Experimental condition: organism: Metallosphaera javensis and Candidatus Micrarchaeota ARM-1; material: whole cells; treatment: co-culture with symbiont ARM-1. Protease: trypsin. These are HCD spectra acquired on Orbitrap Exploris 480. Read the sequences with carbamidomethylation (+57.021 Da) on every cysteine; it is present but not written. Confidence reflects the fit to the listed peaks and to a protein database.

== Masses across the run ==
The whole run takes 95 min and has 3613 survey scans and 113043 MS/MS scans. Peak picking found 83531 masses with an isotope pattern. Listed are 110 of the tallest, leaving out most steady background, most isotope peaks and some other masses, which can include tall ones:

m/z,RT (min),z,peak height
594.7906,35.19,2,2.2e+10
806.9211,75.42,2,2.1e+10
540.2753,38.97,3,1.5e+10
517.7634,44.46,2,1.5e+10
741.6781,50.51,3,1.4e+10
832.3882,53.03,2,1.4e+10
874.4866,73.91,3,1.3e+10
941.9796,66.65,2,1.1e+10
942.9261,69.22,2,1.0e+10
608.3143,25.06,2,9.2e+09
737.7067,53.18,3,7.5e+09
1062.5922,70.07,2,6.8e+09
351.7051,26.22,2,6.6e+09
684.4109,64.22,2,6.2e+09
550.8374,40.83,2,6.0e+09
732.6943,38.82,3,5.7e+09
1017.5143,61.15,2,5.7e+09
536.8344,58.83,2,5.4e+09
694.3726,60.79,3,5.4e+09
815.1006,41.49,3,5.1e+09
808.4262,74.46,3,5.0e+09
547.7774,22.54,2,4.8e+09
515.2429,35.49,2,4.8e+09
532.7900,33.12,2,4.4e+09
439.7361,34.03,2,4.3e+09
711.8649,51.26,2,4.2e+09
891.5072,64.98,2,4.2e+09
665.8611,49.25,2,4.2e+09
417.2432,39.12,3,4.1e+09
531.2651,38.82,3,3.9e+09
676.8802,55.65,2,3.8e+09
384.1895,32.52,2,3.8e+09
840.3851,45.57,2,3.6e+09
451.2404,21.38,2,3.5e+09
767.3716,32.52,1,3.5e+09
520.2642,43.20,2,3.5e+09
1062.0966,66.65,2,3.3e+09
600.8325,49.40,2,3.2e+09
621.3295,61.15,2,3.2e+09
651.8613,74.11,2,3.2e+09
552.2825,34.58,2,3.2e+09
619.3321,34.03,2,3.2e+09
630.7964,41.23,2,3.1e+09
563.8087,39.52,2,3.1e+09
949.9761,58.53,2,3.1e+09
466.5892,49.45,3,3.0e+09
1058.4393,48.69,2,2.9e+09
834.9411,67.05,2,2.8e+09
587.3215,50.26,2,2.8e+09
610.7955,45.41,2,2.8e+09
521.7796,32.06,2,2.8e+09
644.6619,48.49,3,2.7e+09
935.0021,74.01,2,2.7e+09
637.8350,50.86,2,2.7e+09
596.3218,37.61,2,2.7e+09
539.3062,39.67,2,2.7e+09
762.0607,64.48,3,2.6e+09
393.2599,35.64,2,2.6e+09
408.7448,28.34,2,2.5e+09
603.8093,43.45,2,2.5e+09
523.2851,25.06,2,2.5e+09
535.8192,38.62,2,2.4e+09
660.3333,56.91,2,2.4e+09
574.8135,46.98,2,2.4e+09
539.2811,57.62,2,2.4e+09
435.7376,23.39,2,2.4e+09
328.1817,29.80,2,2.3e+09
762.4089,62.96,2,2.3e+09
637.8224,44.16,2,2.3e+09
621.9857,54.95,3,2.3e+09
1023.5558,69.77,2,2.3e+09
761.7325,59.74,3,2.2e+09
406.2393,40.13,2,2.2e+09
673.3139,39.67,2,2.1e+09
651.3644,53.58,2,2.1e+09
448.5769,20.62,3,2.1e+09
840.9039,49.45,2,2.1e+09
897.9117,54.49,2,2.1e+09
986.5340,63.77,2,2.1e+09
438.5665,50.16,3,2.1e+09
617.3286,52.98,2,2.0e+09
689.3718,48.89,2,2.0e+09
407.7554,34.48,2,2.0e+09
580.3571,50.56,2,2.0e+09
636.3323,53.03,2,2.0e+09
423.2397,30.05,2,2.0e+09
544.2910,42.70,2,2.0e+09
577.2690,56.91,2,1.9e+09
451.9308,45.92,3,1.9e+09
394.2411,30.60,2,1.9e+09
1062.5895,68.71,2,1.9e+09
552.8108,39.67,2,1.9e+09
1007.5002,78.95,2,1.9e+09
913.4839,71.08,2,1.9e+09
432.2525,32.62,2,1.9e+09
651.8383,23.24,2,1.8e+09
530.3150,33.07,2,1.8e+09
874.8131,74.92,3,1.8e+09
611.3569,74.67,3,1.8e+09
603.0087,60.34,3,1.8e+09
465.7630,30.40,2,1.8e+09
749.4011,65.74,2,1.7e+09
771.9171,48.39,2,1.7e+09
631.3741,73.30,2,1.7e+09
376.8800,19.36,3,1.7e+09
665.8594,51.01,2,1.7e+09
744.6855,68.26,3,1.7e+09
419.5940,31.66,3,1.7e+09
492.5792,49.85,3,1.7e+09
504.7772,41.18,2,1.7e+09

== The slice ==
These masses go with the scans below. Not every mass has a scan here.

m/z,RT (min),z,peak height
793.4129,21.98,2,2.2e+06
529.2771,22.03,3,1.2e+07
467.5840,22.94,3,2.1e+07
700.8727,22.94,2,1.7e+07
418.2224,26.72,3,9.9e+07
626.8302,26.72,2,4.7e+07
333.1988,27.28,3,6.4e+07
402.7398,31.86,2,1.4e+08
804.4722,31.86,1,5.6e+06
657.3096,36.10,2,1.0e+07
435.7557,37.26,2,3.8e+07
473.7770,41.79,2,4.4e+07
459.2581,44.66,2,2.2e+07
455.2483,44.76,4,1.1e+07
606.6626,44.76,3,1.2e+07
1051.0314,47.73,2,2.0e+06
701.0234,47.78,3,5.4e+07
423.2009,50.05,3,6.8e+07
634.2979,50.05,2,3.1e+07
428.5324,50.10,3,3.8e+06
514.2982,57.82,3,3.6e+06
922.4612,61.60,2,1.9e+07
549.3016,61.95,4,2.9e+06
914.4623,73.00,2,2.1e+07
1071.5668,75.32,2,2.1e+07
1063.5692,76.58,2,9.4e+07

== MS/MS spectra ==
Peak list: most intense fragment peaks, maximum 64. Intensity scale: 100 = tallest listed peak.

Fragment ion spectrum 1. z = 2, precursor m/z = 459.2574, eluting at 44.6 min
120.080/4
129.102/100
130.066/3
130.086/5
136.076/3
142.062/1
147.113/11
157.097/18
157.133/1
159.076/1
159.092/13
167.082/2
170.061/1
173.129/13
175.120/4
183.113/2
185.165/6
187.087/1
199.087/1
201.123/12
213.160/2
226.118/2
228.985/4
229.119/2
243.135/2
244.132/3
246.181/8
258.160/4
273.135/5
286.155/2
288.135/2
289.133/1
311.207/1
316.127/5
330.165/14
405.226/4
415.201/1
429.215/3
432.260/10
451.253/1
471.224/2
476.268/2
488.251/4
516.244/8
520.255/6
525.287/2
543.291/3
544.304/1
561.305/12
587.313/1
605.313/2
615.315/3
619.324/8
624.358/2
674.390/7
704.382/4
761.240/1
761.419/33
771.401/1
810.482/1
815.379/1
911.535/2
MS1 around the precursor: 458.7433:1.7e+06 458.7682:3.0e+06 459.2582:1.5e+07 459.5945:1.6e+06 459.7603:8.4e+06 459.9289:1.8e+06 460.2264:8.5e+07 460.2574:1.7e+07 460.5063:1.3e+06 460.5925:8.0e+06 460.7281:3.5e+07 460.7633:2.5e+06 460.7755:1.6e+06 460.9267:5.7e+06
Fragment matches: 147.113 is y1 | 246.181 is y2 | 432.260 is y3 | 561.305 is y4 | 674.390 is y5 | 761.419 is y6 | 157.097 is b2 | 244.132 is b3 | 771.401 is b7 | 130.086 is y1-17 | 543.291 is y4-18 | 226.118 is b3-18 | 129.102 is a2 | 173.129 is int SL-28 | 183.113 is int SL-18 | 201.123 is int SL | 243.135 is int LE | 258.160 is int WV-28 | 286.155 is int WV | 288.135 is int EW-28 | 316.127 is int EW | 330.165 is int SLE | 415.201 is int EWV | 429.215 is int LEW | 516.244 is int SLEW | 159.092 is W immonium
Proposed peptide: GVSLEWVK [95%]

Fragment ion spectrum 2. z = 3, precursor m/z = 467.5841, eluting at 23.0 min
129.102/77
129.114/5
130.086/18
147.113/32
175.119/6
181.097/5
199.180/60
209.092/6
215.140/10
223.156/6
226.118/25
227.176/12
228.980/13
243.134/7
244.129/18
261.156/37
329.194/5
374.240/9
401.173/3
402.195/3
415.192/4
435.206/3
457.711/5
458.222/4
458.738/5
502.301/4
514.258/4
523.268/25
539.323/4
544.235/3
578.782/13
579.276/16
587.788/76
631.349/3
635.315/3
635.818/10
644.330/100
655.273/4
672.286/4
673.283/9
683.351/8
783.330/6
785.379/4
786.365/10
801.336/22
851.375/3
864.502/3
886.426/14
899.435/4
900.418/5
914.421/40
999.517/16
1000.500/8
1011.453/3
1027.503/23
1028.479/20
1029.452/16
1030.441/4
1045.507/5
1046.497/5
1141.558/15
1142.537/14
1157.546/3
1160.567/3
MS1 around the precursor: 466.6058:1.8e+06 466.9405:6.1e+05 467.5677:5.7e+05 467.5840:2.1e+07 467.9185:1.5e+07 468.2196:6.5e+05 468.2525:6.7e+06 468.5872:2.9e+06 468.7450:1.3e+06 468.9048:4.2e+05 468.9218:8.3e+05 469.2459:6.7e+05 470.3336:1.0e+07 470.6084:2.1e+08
Fragment matches: nothing assigned
Proposed peptide: not identified

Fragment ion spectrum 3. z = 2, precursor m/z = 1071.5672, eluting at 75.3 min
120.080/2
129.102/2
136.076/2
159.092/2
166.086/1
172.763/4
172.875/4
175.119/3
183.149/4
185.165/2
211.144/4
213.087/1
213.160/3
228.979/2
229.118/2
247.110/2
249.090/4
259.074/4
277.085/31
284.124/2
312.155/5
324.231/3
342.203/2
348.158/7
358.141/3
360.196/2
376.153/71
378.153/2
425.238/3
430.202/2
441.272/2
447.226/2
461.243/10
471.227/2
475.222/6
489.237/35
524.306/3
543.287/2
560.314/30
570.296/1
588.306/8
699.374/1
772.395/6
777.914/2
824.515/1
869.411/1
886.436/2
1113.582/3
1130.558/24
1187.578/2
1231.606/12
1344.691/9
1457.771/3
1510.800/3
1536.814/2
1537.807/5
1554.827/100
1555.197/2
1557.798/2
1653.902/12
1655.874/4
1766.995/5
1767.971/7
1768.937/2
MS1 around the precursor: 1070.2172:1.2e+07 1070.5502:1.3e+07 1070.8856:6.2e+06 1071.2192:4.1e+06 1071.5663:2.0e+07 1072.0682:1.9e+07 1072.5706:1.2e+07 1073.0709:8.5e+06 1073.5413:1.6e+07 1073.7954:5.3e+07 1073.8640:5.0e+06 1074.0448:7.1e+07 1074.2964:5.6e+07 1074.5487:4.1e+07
Fragment matches: nothing assigned
Proposed peptide: not identified

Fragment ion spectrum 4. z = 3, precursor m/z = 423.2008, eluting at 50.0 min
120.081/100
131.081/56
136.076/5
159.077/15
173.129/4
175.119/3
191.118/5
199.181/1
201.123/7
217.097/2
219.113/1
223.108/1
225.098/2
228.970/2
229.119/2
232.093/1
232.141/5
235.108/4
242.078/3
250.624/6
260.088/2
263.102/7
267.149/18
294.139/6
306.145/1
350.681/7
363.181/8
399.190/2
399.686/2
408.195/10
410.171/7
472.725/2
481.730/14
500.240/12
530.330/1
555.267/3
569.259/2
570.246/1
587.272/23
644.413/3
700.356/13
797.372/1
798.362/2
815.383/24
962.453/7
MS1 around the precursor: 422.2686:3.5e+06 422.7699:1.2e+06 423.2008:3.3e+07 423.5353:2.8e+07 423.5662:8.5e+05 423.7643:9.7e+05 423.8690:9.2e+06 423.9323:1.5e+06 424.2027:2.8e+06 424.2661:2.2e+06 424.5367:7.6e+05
Fragment matches: 175.119 is y1 | 232.141 is y2 | 363.181 is y3 | 500.240 is y4 | 250.624 is y4^2+ | 587.272 is y5 | 294.139 is y5^2+ | 700.356 is y6 | 350.681 is y6^2+ | 815.383 is y7 | 408.195 is y7^2+ | 962.453 is y8 | 481.730 is y8^2+ | 555.267 is y9^2+ | 159.077 is b2 | 306.145 is b3 | 569.259 is y5-18 | 570.246 is y5-17 | 797.372 is y7-18 | 798.362 is y7-17 | 399.190 is y7-18^2+ | 399.686 is y7-17^2+ | 472.725 is y8-18^2+ | 131.081 is a2 | 173.129 is int LS-28 | 191.118 is int AF-28 | 201.123 is int LS | 219.113 is int AF | 225.098 is int SH | 229.119 is int DL | 235.108 is int FD-28 | 263.102 is int FD | 410.171 is int FFD | 120.081 is F immonium
Proposed peptide: SAFFDLSHMGR [99%]

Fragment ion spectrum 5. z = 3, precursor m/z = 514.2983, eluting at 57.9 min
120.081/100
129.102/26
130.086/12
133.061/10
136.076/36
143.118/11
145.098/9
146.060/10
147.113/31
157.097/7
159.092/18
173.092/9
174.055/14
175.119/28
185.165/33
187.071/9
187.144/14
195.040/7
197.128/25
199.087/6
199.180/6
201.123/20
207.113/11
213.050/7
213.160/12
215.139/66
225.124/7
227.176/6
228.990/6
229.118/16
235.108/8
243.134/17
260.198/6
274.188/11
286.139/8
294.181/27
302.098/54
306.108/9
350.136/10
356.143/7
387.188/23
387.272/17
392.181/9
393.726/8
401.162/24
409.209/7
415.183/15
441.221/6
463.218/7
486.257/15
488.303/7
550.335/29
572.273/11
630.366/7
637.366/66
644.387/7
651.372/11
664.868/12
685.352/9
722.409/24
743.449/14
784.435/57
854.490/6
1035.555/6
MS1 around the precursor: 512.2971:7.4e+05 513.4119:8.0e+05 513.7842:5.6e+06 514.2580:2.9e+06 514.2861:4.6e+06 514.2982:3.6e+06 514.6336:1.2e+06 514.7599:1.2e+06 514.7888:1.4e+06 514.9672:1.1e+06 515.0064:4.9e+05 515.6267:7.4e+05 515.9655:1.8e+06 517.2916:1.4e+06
Fragment matches: 147.113 is y1 | 294.181 is y2 | 409.209 is y3 | 572.273 is y4 | 685.352 is y5 | 664.868 is y11^2+ | 213.160 is b2 | 630.366 is b6 | 743.449 is b7 | 129.102 is y1-18 | 130.086 is y1-17 | 392.181 is y3-17 | 185.165 is a2 | 120.081 is F immonium | 136.076 is Y immonium
Proposed peptide: VISK(me)MGLILYDFK [85%]; or another sequence or form [15%]

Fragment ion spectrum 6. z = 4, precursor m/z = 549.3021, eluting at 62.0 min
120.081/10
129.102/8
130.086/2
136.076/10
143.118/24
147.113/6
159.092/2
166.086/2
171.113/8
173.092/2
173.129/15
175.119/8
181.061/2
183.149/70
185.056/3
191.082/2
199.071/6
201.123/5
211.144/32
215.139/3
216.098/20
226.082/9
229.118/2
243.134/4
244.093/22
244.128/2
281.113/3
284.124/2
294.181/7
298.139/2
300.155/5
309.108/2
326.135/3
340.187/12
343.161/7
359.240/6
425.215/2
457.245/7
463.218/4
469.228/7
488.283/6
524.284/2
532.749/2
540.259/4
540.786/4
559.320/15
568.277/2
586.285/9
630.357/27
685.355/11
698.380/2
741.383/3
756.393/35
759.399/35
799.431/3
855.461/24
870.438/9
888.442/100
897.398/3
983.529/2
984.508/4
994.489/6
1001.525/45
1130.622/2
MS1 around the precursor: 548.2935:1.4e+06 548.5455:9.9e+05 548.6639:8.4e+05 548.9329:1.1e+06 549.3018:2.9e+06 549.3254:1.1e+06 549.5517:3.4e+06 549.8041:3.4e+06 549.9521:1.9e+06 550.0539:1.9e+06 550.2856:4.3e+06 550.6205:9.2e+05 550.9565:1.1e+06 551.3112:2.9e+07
Fragment matches: 147.113 is y1 | 698.380 is y6 | 799.431 is y7 | 1130.622 is y10 | 171.113 is b2 | 300.155 is b3 | 129.102 is y1-18 | 130.086 is y1-17 | 143.118 is a2 | 120.081 is F immonium
Proposed peptide: GIEAGLSSIHVFIATSDVHLK [90%]

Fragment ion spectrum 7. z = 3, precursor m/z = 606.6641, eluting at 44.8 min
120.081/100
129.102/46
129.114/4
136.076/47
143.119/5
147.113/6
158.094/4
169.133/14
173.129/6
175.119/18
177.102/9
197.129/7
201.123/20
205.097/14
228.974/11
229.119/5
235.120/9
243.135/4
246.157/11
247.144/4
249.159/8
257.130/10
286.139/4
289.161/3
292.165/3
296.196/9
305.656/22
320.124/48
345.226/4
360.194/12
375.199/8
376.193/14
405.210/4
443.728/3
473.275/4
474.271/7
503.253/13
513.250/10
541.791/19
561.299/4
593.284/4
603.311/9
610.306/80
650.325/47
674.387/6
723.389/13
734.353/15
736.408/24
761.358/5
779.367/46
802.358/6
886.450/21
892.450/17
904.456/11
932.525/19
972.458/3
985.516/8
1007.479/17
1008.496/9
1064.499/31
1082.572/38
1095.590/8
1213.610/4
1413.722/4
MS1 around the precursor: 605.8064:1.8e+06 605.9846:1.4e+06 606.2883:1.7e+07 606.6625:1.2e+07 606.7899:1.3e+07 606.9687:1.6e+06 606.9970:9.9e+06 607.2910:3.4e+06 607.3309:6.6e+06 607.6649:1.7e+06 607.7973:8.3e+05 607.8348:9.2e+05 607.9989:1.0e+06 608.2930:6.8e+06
Fragment matches: 175.119 is y1 | 289.161 is y3 | 376.193 is y4 | 513.250 is y5 | 257.130 is y5^2+ | 610.306 is y6 | 305.656 is y6^2+ | 723.389 is y7 | 886.450 is y8 | 443.728 is y8^2+ | 985.516 is y9 | 1082.572 is y10 | 541.791 is y10^2+ | 1213.610 is y11 | 1413.722 is y13 | 292.165 is b2 | 736.408 is b6 | 932.525 is b8 | 1095.590 is b9 | 158.094 is y1-17 | 593.284 is y6-17 | 474.271 is b4-18 | 360.194 is b6-17^2+ | 473.275 is int PVYL | 129.114 is R immonium | 136.076 is Y immonium
Proposed peptide: KYISLMPVYLPHSGGR [99%]

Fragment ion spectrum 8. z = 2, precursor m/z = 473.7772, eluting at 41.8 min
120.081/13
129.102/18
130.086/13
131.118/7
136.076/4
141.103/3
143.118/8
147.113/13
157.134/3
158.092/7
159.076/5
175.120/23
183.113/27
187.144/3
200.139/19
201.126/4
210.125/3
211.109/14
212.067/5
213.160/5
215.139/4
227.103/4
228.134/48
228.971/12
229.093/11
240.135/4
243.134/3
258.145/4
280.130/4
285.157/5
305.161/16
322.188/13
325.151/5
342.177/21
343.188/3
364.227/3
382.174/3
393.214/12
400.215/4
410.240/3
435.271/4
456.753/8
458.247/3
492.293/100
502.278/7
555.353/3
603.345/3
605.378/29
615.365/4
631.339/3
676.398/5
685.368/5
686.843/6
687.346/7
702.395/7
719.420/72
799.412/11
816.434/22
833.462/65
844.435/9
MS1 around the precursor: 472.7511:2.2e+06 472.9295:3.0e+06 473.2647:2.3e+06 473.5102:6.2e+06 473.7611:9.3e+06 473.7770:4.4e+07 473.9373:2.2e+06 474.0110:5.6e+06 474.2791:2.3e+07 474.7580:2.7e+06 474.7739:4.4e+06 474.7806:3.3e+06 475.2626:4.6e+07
Fragment matches: 175.120 is y1 | 322.188 is y2 | 435.271 is y3 | 492.293 is y4 | 605.378 is y5 | 719.420 is y6 | 833.462 is y7 | 228.134 is b2 | 342.177 is b3 | 158.092 is y1-17 | 305.161 is y2-17 | 702.395 is y6-17 | 816.434 is y7-17 | 210.125 is b2-18 | 211.109 is b2-17 | 325.151 is b3-17 | 200.139 is a2 | 229.093 is int NN | 285.157 is int NIG | 120.081 is F immonium
Proposed peptide: INNIGIFR [99%]

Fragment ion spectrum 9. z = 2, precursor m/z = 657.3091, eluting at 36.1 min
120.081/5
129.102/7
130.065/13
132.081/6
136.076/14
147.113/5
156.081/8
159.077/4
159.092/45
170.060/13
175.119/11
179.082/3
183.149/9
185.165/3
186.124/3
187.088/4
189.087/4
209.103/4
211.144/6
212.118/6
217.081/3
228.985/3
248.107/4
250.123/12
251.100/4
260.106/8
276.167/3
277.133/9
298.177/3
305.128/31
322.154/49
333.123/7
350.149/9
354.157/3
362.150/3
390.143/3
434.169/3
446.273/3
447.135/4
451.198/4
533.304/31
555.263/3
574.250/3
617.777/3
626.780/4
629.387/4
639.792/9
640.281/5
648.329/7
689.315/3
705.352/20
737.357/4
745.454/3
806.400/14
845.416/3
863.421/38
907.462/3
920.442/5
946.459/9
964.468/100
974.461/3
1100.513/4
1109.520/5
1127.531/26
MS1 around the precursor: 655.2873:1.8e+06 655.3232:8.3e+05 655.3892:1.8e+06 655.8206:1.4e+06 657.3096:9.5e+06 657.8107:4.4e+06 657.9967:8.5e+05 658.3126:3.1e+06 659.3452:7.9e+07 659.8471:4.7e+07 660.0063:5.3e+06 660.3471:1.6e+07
Fragment matches: 175.119 is y1 | 276.167 is y2 | 446.273 is y4 | 533.304 is y5 | 648.329 is y6 | 705.352 is y7 | 806.400 is y8 | 863.421 is y9 | 964.468 is y10 | 1127.531 is y11 | 350.149 is b2 | 451.198 is b3 | 845.416 is y9-18 | 946.459 is y10-18 | 1109.520 is y11-18 | 555.263 is y11-18^2+ | 322.154 is a2 | 159.077 is int TG | 136.076 is Y immonium | 159.092 is W immonium
Proposed peptide: WYTGTGDSGLTR [99%]

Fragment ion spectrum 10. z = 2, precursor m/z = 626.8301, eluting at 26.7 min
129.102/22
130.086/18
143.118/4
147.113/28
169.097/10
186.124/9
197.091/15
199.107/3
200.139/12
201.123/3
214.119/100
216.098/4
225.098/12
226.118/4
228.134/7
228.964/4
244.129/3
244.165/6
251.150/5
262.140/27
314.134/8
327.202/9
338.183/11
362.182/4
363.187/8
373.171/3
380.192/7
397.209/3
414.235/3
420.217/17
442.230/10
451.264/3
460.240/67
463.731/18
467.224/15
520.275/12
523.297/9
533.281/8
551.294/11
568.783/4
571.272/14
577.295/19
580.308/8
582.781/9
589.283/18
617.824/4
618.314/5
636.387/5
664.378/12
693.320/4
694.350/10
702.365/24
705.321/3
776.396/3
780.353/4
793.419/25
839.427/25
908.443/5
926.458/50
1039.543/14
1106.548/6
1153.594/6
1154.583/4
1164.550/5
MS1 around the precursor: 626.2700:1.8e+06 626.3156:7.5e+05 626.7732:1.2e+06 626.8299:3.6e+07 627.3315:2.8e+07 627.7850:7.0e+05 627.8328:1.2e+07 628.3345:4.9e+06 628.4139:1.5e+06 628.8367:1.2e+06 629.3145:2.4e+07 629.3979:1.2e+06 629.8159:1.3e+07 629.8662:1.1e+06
Fragment matches: 147.113 is y1 | 262.140 is y2 | 363.187 is y3 | 460.240 is y4 | 589.283 is y5 | 702.365 is y6 | 839.427 is y7 | 420.217 is y7^2+ | 926.458 is y8 | 463.731 is y8^2+ | 1039.543 is y9 | 520.275 is y9^2+ | 1153.594 is y10 | 577.295 is y10^2+ | 214.119 is b2 | 327.202 is b3 | 414.235 is b4 | 551.294 is b5 | 664.378 is b6 | 793.419 is b7 | 1106.548 is b10 | 129.102 is y1-18 | 130.086 is y1-17 | 244.129 is y2-18 | 442.230 is y4-18 | 571.272 is y5-18 | 908.443 is y8-18 | 568.783 is y10-17^2+ | 197.091 is b2-17 | 533.281 is b5-18 | 776.396 is b7-17 | 186.124 is a2 | 523.297 is a5 | 636.387 is a6 | 617.824 is precursor-18^2+ | 618.314 is precursor-17^2+ | 199.107 is int PT | 200.139 is int NI-28 | 201.123 is int IS | 225.098 is int SH | 228.134 is int NI | 251.150 is int HL | 314.134 is int PTD | 338.183 is int ISH | 362.182 is int HLE-18 | 380.192 is int HLE | 451.264 is int ISHL | 467.224 is int SHLE
Proposed peptide: VNISHLEPTDK [99%]

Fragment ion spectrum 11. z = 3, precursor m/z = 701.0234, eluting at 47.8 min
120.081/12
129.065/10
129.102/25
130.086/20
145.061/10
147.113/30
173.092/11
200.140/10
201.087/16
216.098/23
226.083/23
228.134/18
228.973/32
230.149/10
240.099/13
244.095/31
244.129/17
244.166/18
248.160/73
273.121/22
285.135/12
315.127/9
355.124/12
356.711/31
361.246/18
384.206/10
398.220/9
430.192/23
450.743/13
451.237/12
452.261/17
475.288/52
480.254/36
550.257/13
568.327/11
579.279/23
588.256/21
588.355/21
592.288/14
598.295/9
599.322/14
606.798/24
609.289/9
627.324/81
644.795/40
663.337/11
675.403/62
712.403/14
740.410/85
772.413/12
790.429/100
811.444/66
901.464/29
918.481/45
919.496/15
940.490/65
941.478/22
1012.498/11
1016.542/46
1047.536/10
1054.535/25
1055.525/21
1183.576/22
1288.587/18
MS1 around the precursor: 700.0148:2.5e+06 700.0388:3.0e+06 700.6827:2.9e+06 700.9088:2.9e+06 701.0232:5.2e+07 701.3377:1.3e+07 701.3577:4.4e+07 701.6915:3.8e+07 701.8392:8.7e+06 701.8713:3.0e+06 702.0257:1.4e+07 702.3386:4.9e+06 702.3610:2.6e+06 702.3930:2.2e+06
Fragment matches: 147.113 is y1 | 248.160 is y2 | 361.246 is y3 | 475.288 is y4 | 675.403 is y6 | 790.429 is y7 | 918.481 is y8 | 1047.536 is y9 | 145.061 is b2 | 244.129 is b3 | 480.254 is b5 | 627.324 is b6 | 740.410 is b7 | 811.444 is b8 | 940.490 is b9 | 1054.535 is b10 | 1183.576 is b11 | 592.288 is b11^2+ | 129.102 is y1-18 | 130.086 is y1-17 | 230.149 is y2-18 | 772.413 is y7-18 | 901.464 is y8-17 | 450.743 is y8-18^2+ | 451.237 is y8-17^2+ | 452.261 is a5 | 173.092 is int AE-28 | 200.140 is int IN-28 | 201.087 is int AE | 216.098 is int EN-28 | 226.083 is int EN-18 | 228.134 is int IN | 244.095 is int EN | 285.135 is int HF | 315.127 is int AEN | 384.206 is int VHF | 398.220 is int HFI | 430.192 is int DSIN | 120.081 is F immonium
Proposed peptide: SGVVHFIAENEQDSINITK [99%]

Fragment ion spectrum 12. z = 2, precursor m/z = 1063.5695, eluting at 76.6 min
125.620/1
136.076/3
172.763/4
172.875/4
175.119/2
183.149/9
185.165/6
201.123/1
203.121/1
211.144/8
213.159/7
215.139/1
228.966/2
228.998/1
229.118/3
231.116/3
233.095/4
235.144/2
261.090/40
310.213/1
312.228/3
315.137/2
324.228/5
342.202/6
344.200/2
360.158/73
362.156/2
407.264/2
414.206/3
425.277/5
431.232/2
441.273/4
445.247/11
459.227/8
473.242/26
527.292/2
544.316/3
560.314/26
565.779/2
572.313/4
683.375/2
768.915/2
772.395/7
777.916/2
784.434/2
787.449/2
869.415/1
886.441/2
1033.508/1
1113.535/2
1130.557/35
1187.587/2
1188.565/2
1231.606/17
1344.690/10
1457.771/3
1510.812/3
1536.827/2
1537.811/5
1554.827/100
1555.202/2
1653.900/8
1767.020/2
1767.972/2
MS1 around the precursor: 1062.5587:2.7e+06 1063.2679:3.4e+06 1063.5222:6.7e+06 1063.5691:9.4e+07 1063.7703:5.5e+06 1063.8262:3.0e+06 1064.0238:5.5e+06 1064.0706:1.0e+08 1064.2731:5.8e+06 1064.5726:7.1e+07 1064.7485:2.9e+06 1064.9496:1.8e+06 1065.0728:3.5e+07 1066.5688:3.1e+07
Fragment matches: nothing assigned
Proposed peptide: no peptide assigned

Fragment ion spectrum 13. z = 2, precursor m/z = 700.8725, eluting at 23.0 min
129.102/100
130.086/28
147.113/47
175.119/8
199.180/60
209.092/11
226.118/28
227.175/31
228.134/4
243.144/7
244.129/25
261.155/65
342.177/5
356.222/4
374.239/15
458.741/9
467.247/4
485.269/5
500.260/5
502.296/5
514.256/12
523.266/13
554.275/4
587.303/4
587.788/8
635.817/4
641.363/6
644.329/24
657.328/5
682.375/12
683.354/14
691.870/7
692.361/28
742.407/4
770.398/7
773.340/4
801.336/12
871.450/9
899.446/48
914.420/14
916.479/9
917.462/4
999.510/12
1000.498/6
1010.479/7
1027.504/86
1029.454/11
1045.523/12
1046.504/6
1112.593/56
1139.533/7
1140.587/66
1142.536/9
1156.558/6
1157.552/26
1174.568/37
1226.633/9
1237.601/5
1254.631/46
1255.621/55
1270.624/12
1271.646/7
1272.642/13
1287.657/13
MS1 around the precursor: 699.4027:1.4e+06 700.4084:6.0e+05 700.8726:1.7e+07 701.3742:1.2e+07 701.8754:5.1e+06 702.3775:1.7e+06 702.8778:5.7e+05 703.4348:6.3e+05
Fragment matches: nothing assigned
Proposed peptide: unassigned

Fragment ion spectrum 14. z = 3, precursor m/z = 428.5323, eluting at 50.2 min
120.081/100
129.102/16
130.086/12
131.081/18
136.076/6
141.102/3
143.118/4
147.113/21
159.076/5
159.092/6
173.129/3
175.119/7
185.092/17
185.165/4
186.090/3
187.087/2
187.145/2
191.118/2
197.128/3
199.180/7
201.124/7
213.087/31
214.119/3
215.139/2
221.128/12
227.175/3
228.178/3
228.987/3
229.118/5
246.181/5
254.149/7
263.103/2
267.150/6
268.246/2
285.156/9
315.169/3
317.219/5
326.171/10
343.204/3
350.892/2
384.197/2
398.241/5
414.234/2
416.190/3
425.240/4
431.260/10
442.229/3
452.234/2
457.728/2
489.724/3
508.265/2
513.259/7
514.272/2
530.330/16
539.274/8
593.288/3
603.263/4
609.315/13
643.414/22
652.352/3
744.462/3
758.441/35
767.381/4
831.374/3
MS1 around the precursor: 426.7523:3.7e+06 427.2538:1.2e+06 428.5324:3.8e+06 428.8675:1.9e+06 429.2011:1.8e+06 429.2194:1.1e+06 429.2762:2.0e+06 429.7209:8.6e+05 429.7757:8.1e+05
Relative to scan 4, this peptide measures about 15.99 Da heavier. Shared peaks include that scan's b2 and y1. Shifted by that mass, divided by the ion's charge: scan 4's y5 to 603.263, y7 to 831.374, y7^2+ to 416.190, y8^2+ to 489.724.
Fragment matches: 175.119 is y1 | 603.263 is y5 | 831.374 is y7 | 416.190 is y7^2+ | 489.724 is y8^2+ | 159.076 is b2 | 452.234 is y4-64 | 652.352 is y6-64 | 767.381 is y7-64 | 457.728 is y8-64^2+ | 131.081 is a2 | 120.081 is F immonium
Proposed peptide: SAFFDLSHM(ox)GR [98%]

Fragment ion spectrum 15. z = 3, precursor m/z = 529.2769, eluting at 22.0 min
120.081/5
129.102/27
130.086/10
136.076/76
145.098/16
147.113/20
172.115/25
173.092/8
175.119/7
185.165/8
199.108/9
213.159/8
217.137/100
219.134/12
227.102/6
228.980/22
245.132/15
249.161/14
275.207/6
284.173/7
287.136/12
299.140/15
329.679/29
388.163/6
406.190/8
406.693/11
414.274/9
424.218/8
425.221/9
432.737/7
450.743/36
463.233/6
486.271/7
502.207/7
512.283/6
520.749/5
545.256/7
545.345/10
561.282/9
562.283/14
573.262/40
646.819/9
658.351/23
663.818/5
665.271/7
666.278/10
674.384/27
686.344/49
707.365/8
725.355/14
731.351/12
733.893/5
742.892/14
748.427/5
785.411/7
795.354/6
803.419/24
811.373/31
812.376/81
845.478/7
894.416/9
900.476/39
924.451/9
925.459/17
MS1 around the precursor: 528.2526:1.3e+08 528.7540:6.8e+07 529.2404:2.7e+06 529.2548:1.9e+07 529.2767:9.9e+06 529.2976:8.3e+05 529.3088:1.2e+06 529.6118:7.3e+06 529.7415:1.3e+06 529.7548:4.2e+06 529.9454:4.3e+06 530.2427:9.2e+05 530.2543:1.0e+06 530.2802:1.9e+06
Fragment matches: 147.113 is y1 | 545.345 is y4 | 674.384 is y5 | 803.419 is y6 | 900.476 is y7 | 450.743 is y7^2+ | 707.365 is y11^2+ | 742.892 is y12^2+ | 173.092 is b2 | 573.262 is b5 | 287.136 is b5^2+ | 686.344 is b6 | 129.102 is y1-18 | 130.086 is y1-17 | 785.411 is y6-18 | 733.893 is y12-18^2+ | 894.416 is b8-18 | 145.098 is a2 | 658.351 is a6
Proposed peptide: TADREIPEEE(me)RVK [45%]; or TADREIPEEER(me)VK [30%]; or TADREIPEE(me)ERVK [5%]; or another sequence or form [20%]

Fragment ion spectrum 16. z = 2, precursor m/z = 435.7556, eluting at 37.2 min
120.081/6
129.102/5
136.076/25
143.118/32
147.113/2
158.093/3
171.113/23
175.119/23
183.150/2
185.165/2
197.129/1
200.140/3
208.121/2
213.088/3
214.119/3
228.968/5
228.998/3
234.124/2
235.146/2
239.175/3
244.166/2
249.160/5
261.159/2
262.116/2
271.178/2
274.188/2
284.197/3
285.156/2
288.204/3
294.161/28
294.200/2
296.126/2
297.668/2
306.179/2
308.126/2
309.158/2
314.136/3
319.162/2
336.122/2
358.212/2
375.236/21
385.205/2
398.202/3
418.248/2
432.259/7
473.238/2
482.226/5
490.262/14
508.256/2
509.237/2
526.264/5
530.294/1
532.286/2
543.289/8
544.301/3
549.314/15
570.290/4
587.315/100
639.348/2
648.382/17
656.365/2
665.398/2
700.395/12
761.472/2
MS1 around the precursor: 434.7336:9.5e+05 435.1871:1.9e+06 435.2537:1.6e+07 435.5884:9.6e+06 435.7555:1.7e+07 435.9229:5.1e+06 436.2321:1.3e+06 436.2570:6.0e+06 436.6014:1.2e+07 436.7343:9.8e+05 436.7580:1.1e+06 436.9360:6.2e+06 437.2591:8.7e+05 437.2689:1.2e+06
Fragment matches: 175.119 is y1 | 274.188 is y2 | 375.236 is y3 | 490.262 is y4 | 587.315 is y5 | 294.161 is y5^2+ | 700.395 is y6 | 171.113 is b2 | 284.197 is b3 | 158.093 is y1-17 | 358.212 is y3-17 | 473.238 is y4-17 | 570.290 is y5-17 | 285.156 is y5-18^2+ | 143.118 is a2 | 213.088 is int PD | 296.126 is int PDT-18 | 314.136 is int PDT
Proposed peptide: GIIPDTVR [95%]

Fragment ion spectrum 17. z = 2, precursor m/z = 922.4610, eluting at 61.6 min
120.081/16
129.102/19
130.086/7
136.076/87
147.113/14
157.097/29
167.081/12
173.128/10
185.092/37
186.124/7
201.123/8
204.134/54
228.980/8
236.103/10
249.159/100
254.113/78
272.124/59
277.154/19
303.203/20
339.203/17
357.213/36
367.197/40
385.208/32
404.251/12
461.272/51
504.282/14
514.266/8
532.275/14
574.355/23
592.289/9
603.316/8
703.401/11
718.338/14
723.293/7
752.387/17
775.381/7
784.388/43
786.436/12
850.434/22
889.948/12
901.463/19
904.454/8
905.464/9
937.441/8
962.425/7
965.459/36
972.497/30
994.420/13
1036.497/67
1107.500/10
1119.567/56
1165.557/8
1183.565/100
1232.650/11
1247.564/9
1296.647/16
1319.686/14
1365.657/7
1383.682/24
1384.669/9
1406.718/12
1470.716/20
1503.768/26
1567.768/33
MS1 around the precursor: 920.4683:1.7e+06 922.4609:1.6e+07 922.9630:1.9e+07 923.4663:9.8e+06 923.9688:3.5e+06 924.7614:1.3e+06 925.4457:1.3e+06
Fragment matches: 147.113 is y1 | 204.134 is y2 | 303.203 is y3 | 404.251 is y4 | 461.272 is y5 | 574.355 is y6 | 703.401 is y7 | 850.434 is y8 | 965.459 is y9 | 1036.497 is y10 | 1183.565 is y11 | 592.289 is y11^2+ | 1296.647 is y12 | 1383.682 is y13 | 1470.716 is y14 | 1567.768 is y15 | 784.388 is y15^2+ | 277.154 is b2 | 129.102 is y1-18 | 130.086 is y1-17 | 186.124 is y2-18 | 786.436 is y8-64 | 901.463 is y9-64 | 972.497 is y10-64 | 1119.567 is y11-64 | 1165.557 is y11-18 | 1232.650 is y12-64 | 1319.686 is y13-64 | 1406.718 is y14-64 | 1503.768 is y15-64 | 752.387 is y15-64^2+ | 775.381 is y15-18^2+ | 249.159 is a2 | 157.097 is int VG | 167.081 is int PS-18 | 173.128 is int SI-28 | 185.092 is int PS | 201.123 is int SI | 254.113 is int PSS-18 | 272.124 is int PSS | 385.208 is int IPSS | 532.275 is int PSSIF | 603.316 is int PSSIFA | 120.081 is F immonium | 136.076 is Y immonium
Proposed peptide: YIPSSIFADM(ox)EIGTVGK [99%]

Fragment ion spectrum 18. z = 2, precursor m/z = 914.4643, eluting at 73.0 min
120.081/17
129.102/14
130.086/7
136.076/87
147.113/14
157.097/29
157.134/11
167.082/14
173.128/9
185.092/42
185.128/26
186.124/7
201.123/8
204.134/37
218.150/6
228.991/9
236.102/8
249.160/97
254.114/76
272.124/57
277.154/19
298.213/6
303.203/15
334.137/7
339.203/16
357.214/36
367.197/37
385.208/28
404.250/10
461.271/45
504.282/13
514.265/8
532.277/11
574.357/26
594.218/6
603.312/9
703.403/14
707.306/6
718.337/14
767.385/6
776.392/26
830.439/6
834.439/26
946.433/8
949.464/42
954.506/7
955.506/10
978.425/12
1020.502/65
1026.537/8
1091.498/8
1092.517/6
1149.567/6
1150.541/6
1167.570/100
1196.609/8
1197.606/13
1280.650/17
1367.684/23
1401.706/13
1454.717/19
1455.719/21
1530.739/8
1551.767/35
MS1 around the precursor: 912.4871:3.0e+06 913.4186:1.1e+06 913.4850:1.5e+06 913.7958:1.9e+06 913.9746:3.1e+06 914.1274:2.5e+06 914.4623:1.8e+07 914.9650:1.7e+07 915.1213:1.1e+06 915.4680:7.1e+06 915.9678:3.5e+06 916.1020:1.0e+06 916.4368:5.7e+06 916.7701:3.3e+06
Compared with scan 17, the neutral mass is about 15.99 Da lighter. Recurring here: that scan's b2, y1, y2, y3, y4, y5, y6 and y7. Shifted by that mass: scan 17's y8 to 834.439, y9 to 949.464, y10 to 1020.502, y11 to 1167.570, y12 to 1280.650.
Fragment matches: 147.113 is y1 | 204.134 is y2 | 303.203 is y3 | 404.250 is y4 | 461.271 is y5 | 574.357 is y6 | 703.403 is y7 | 834.439 is y8 | 949.464 is y9 | 1020.502 is y10 | 1167.570 is y11 | 1280.650 is y12 | 1367.684 is y13 | 1454.717 is y14 | 1551.767 is y15 | 776.392 is y15^2+ | 277.154 is b2 | 129.102 is y1-18 | 130.086 is y1-17 | 186.124 is y2-18 | 1149.567 is y11-18 | 1150.541 is y11-17 | 767.385 is y15-18^2+ | 249.160 is a2 | 157.097 is int VG | 167.082 is int PS-18 | 173.128 is int SI-28 | 185.092 is int PS | 201.123 is int SI | 254.114 is int PSS-18 | 272.124 is int PSS | 334.137 is int FAD | 385.208 is int IPSS | 532.277 is int PSSIF | 603.312 is int PSSIFA | 120.081 is F immonium | 136.076 is Y immonium | 1455.719 is y14 iso1
Proposed peptide: YIPSSIFADMEIGTVGK [99%]

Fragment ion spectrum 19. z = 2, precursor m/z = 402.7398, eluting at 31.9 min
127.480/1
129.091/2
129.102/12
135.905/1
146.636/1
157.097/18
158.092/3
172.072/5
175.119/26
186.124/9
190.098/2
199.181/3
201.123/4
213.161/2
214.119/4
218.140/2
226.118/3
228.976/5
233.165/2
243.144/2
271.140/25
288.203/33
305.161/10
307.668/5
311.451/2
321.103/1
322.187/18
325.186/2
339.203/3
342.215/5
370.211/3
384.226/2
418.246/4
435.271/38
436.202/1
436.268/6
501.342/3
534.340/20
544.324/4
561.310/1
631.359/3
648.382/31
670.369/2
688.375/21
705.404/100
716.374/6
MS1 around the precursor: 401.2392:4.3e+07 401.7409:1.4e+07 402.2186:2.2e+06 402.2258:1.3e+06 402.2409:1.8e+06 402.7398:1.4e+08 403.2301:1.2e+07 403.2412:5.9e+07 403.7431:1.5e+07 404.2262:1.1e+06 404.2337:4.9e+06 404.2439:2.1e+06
Fragment matches: 175.119 is y1 | 322.187 is y2 | 435.271 is y3 | 534.340 is y4 | 648.382 is y5 | 705.404 is y6 | 157.097 is b2 | 271.140 is b3 | 370.211 is b4 | 158.092 is y1-17 | 305.161 is y2-17 | 418.246 is y3-17 | 631.359 is y5-17 | 688.375 is y6-17 | 129.102 is a2 | 243.144 is a3 | 342.215 is a4 | 172.072 is int GN | 186.124 is int NV-28 | 213.161 is int VI | 214.119 is int NV | 384.226 is int GNVI
Proposed peptide: VGNVIFR [99%]

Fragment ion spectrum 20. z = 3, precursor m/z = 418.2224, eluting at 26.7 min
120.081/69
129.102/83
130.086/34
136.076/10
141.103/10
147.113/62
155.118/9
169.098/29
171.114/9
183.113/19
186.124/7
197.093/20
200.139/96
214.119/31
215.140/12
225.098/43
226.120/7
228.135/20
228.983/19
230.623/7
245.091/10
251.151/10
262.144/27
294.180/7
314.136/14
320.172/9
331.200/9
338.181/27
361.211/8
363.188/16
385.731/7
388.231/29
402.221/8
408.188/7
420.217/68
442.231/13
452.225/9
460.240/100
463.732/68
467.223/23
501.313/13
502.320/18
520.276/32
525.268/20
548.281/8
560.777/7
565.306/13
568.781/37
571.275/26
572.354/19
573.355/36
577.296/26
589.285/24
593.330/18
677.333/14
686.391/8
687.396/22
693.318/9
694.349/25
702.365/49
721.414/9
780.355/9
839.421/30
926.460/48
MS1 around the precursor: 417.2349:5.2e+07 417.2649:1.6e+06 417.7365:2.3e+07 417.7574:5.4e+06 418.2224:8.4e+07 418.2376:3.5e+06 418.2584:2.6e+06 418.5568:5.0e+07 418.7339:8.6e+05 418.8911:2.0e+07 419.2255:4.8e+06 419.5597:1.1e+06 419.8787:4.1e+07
The same neutral mass as scan 10, in a different charge state and at about the same time. Shared peaks include scan 10's y5, y6, y7, y7^2+, y8, y8^2+, y9^2+ and y10^2+.
Fragment matches: 147.113 is y1 | 262.144 is y2 | 363.188 is y3 | 460.240 is y4 | 230.623 is y4^2+ | 589.285 is y5 | 702.365 is y6 | 839.421 is y7 | 420.217 is y7^2+ | 926.460 is y8 | 463.732 is y8^2+ | 520.276 is y9^2+ | 577.296 is y10^2+ | 214.119 is b2 | 129.102 is y1-18 | 130.086 is y1-17 | 442.231 is y4-18 | 571.275 is y5-18 | 568.781 is y10-17^2+ | 197.093 is b2-17 | 186.124 is a2 | 200.139 is int NI-28 | 225.098 is int SH | 228.135 is int NI | 251.151 is int HL | 314.136 is int PTD | 320.172 is int ISH-18 | 338.181 is int ISH | 452.225 is int NISH | 467.223 is int SHLE
Proposed peptide: VNISHLEPTDK [99%]

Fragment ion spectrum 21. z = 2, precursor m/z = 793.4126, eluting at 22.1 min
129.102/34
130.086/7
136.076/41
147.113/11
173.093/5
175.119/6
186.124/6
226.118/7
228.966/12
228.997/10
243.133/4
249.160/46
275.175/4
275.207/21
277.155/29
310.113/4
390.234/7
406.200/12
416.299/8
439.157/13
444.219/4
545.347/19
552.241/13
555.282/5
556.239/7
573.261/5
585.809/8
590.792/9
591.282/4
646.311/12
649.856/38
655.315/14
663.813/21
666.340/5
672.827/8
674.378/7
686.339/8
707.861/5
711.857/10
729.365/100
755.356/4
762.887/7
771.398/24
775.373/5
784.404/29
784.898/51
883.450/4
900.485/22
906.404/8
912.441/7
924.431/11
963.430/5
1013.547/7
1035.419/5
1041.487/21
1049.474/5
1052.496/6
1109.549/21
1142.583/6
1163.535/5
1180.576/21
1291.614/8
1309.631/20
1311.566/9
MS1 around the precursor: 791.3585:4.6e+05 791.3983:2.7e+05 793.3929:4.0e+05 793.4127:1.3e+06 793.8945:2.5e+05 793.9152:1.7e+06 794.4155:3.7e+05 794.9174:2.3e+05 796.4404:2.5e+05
Fragment matches: 147.113 is y1 | 416.299 is y3 | 545.347 is y4 | 674.378 is y5 | 900.485 is y7 | 1013.547 is y8 | 1142.583 is y9 | 649.856 is y10^2+ | 173.093 is b2 | 444.219 is b4 | 573.261 is b5 | 686.339 is b6 | 912.441 is b8 | 1041.487 is b9 | 129.102 is y1-18 | 130.086 is y1-17 | 883.450 is y7-17 | 556.239 is b5-17 | 711.857 is b12-17^2+ | 784.404 is precursor-18^2+ | 784.898 is precursor-17^2+
Proposed peptide: TADREIPEEER(me)VK [65%]; or TADREIPEEE(me)RVK [10%]; or another sequence or form [25%]

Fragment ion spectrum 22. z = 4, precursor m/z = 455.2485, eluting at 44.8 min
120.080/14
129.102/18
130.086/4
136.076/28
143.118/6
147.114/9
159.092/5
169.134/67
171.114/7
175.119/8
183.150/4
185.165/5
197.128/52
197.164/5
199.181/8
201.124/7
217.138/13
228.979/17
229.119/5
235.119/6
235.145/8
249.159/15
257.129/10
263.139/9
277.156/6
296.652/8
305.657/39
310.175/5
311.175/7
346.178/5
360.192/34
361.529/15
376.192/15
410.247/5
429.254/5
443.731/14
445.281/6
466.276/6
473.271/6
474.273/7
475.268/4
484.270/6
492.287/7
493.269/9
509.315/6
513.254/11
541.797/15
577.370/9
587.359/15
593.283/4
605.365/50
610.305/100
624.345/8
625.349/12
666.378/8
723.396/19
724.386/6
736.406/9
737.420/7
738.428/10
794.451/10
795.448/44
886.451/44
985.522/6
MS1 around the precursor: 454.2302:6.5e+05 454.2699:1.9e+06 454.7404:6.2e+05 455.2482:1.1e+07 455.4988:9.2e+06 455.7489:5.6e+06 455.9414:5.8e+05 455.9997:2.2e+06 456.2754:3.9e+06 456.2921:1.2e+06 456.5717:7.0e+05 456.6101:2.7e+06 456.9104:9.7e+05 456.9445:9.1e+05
Same neutral mass as scan 7, at another charge and at about the same time. Shared peaks include that scan's y5^2+, y6, y6^2+, y7, y8, y8^2+, y9 and y10^2+.
Fragment matches: 175.119 is y1 | 376.192 is y4 | 513.254 is y5 | 257.129 is y5^2+ | 610.305 is y6 | 305.657 is y6^2+ | 723.396 is y7 | 886.451 is y8 | 443.731 is y8^2+ | 985.522 is y9 | 493.269 is y9^2+ | 541.797 is y10^2+ | 361.529 is y10^3+ | 492.287 is b4 | 605.365 is b5 | 736.406 is b6 | 593.283 is y6-17 | 296.652 is y6-18^2+ | 474.273 is b4-18 | 587.359 is b5-18 | 360.192 is b6-17^2+ | 577.370 is a5 | 169.134 is int PV-28 | 197.128 is int PV | 201.124 is int IS | 235.119 is int PH | 235.145 is int VY-28 | 249.159 is int YI-28 | 263.139 is int VY | 277.156 is int YI | 136.076 is Y immonium
Proposed peptide: KYISLMPVYLPHSGGR [99%]

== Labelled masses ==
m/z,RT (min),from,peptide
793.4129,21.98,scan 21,TADREIPEEER(me)VK (uncertain)
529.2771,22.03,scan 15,TADREIPEEE(me)RVK (site uncertain)
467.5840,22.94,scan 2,unlabelled
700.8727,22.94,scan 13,unlabelled
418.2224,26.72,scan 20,VNISHLEPTDK
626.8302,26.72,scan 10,VNISHLEPTDK
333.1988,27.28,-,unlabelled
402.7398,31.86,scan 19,VGNVIFR
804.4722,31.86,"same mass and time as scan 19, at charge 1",VGNVIFR
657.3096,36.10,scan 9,WYTGTGDSGLTR
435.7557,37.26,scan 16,GIIPDTVR
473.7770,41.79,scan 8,INNIGIFR
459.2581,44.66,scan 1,GVSLEWVK
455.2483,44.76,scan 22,KYISLMPVYLPHSGGR
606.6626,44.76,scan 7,KYISLMPVYLPHSGGR
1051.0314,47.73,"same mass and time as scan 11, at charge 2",SGVVHFIAENEQDSINITK
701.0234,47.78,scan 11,SGVVHFIAENEQDSINITK
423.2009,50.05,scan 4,SAFFDLSHMGR
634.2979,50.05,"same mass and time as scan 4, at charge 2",SAFFDLSHMGR
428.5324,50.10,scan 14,SAFFDLSHM(ox)GR
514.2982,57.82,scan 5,VISK(me)MGLILYDFK
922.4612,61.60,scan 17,YIPSSIFADM(ox)EIGTVGK
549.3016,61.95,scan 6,GIEAGLSSIHVFIATSDVHLK
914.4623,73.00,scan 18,YIPSSIFADMEIGTVGK
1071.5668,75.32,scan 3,unlabelled
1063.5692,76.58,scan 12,unlabelled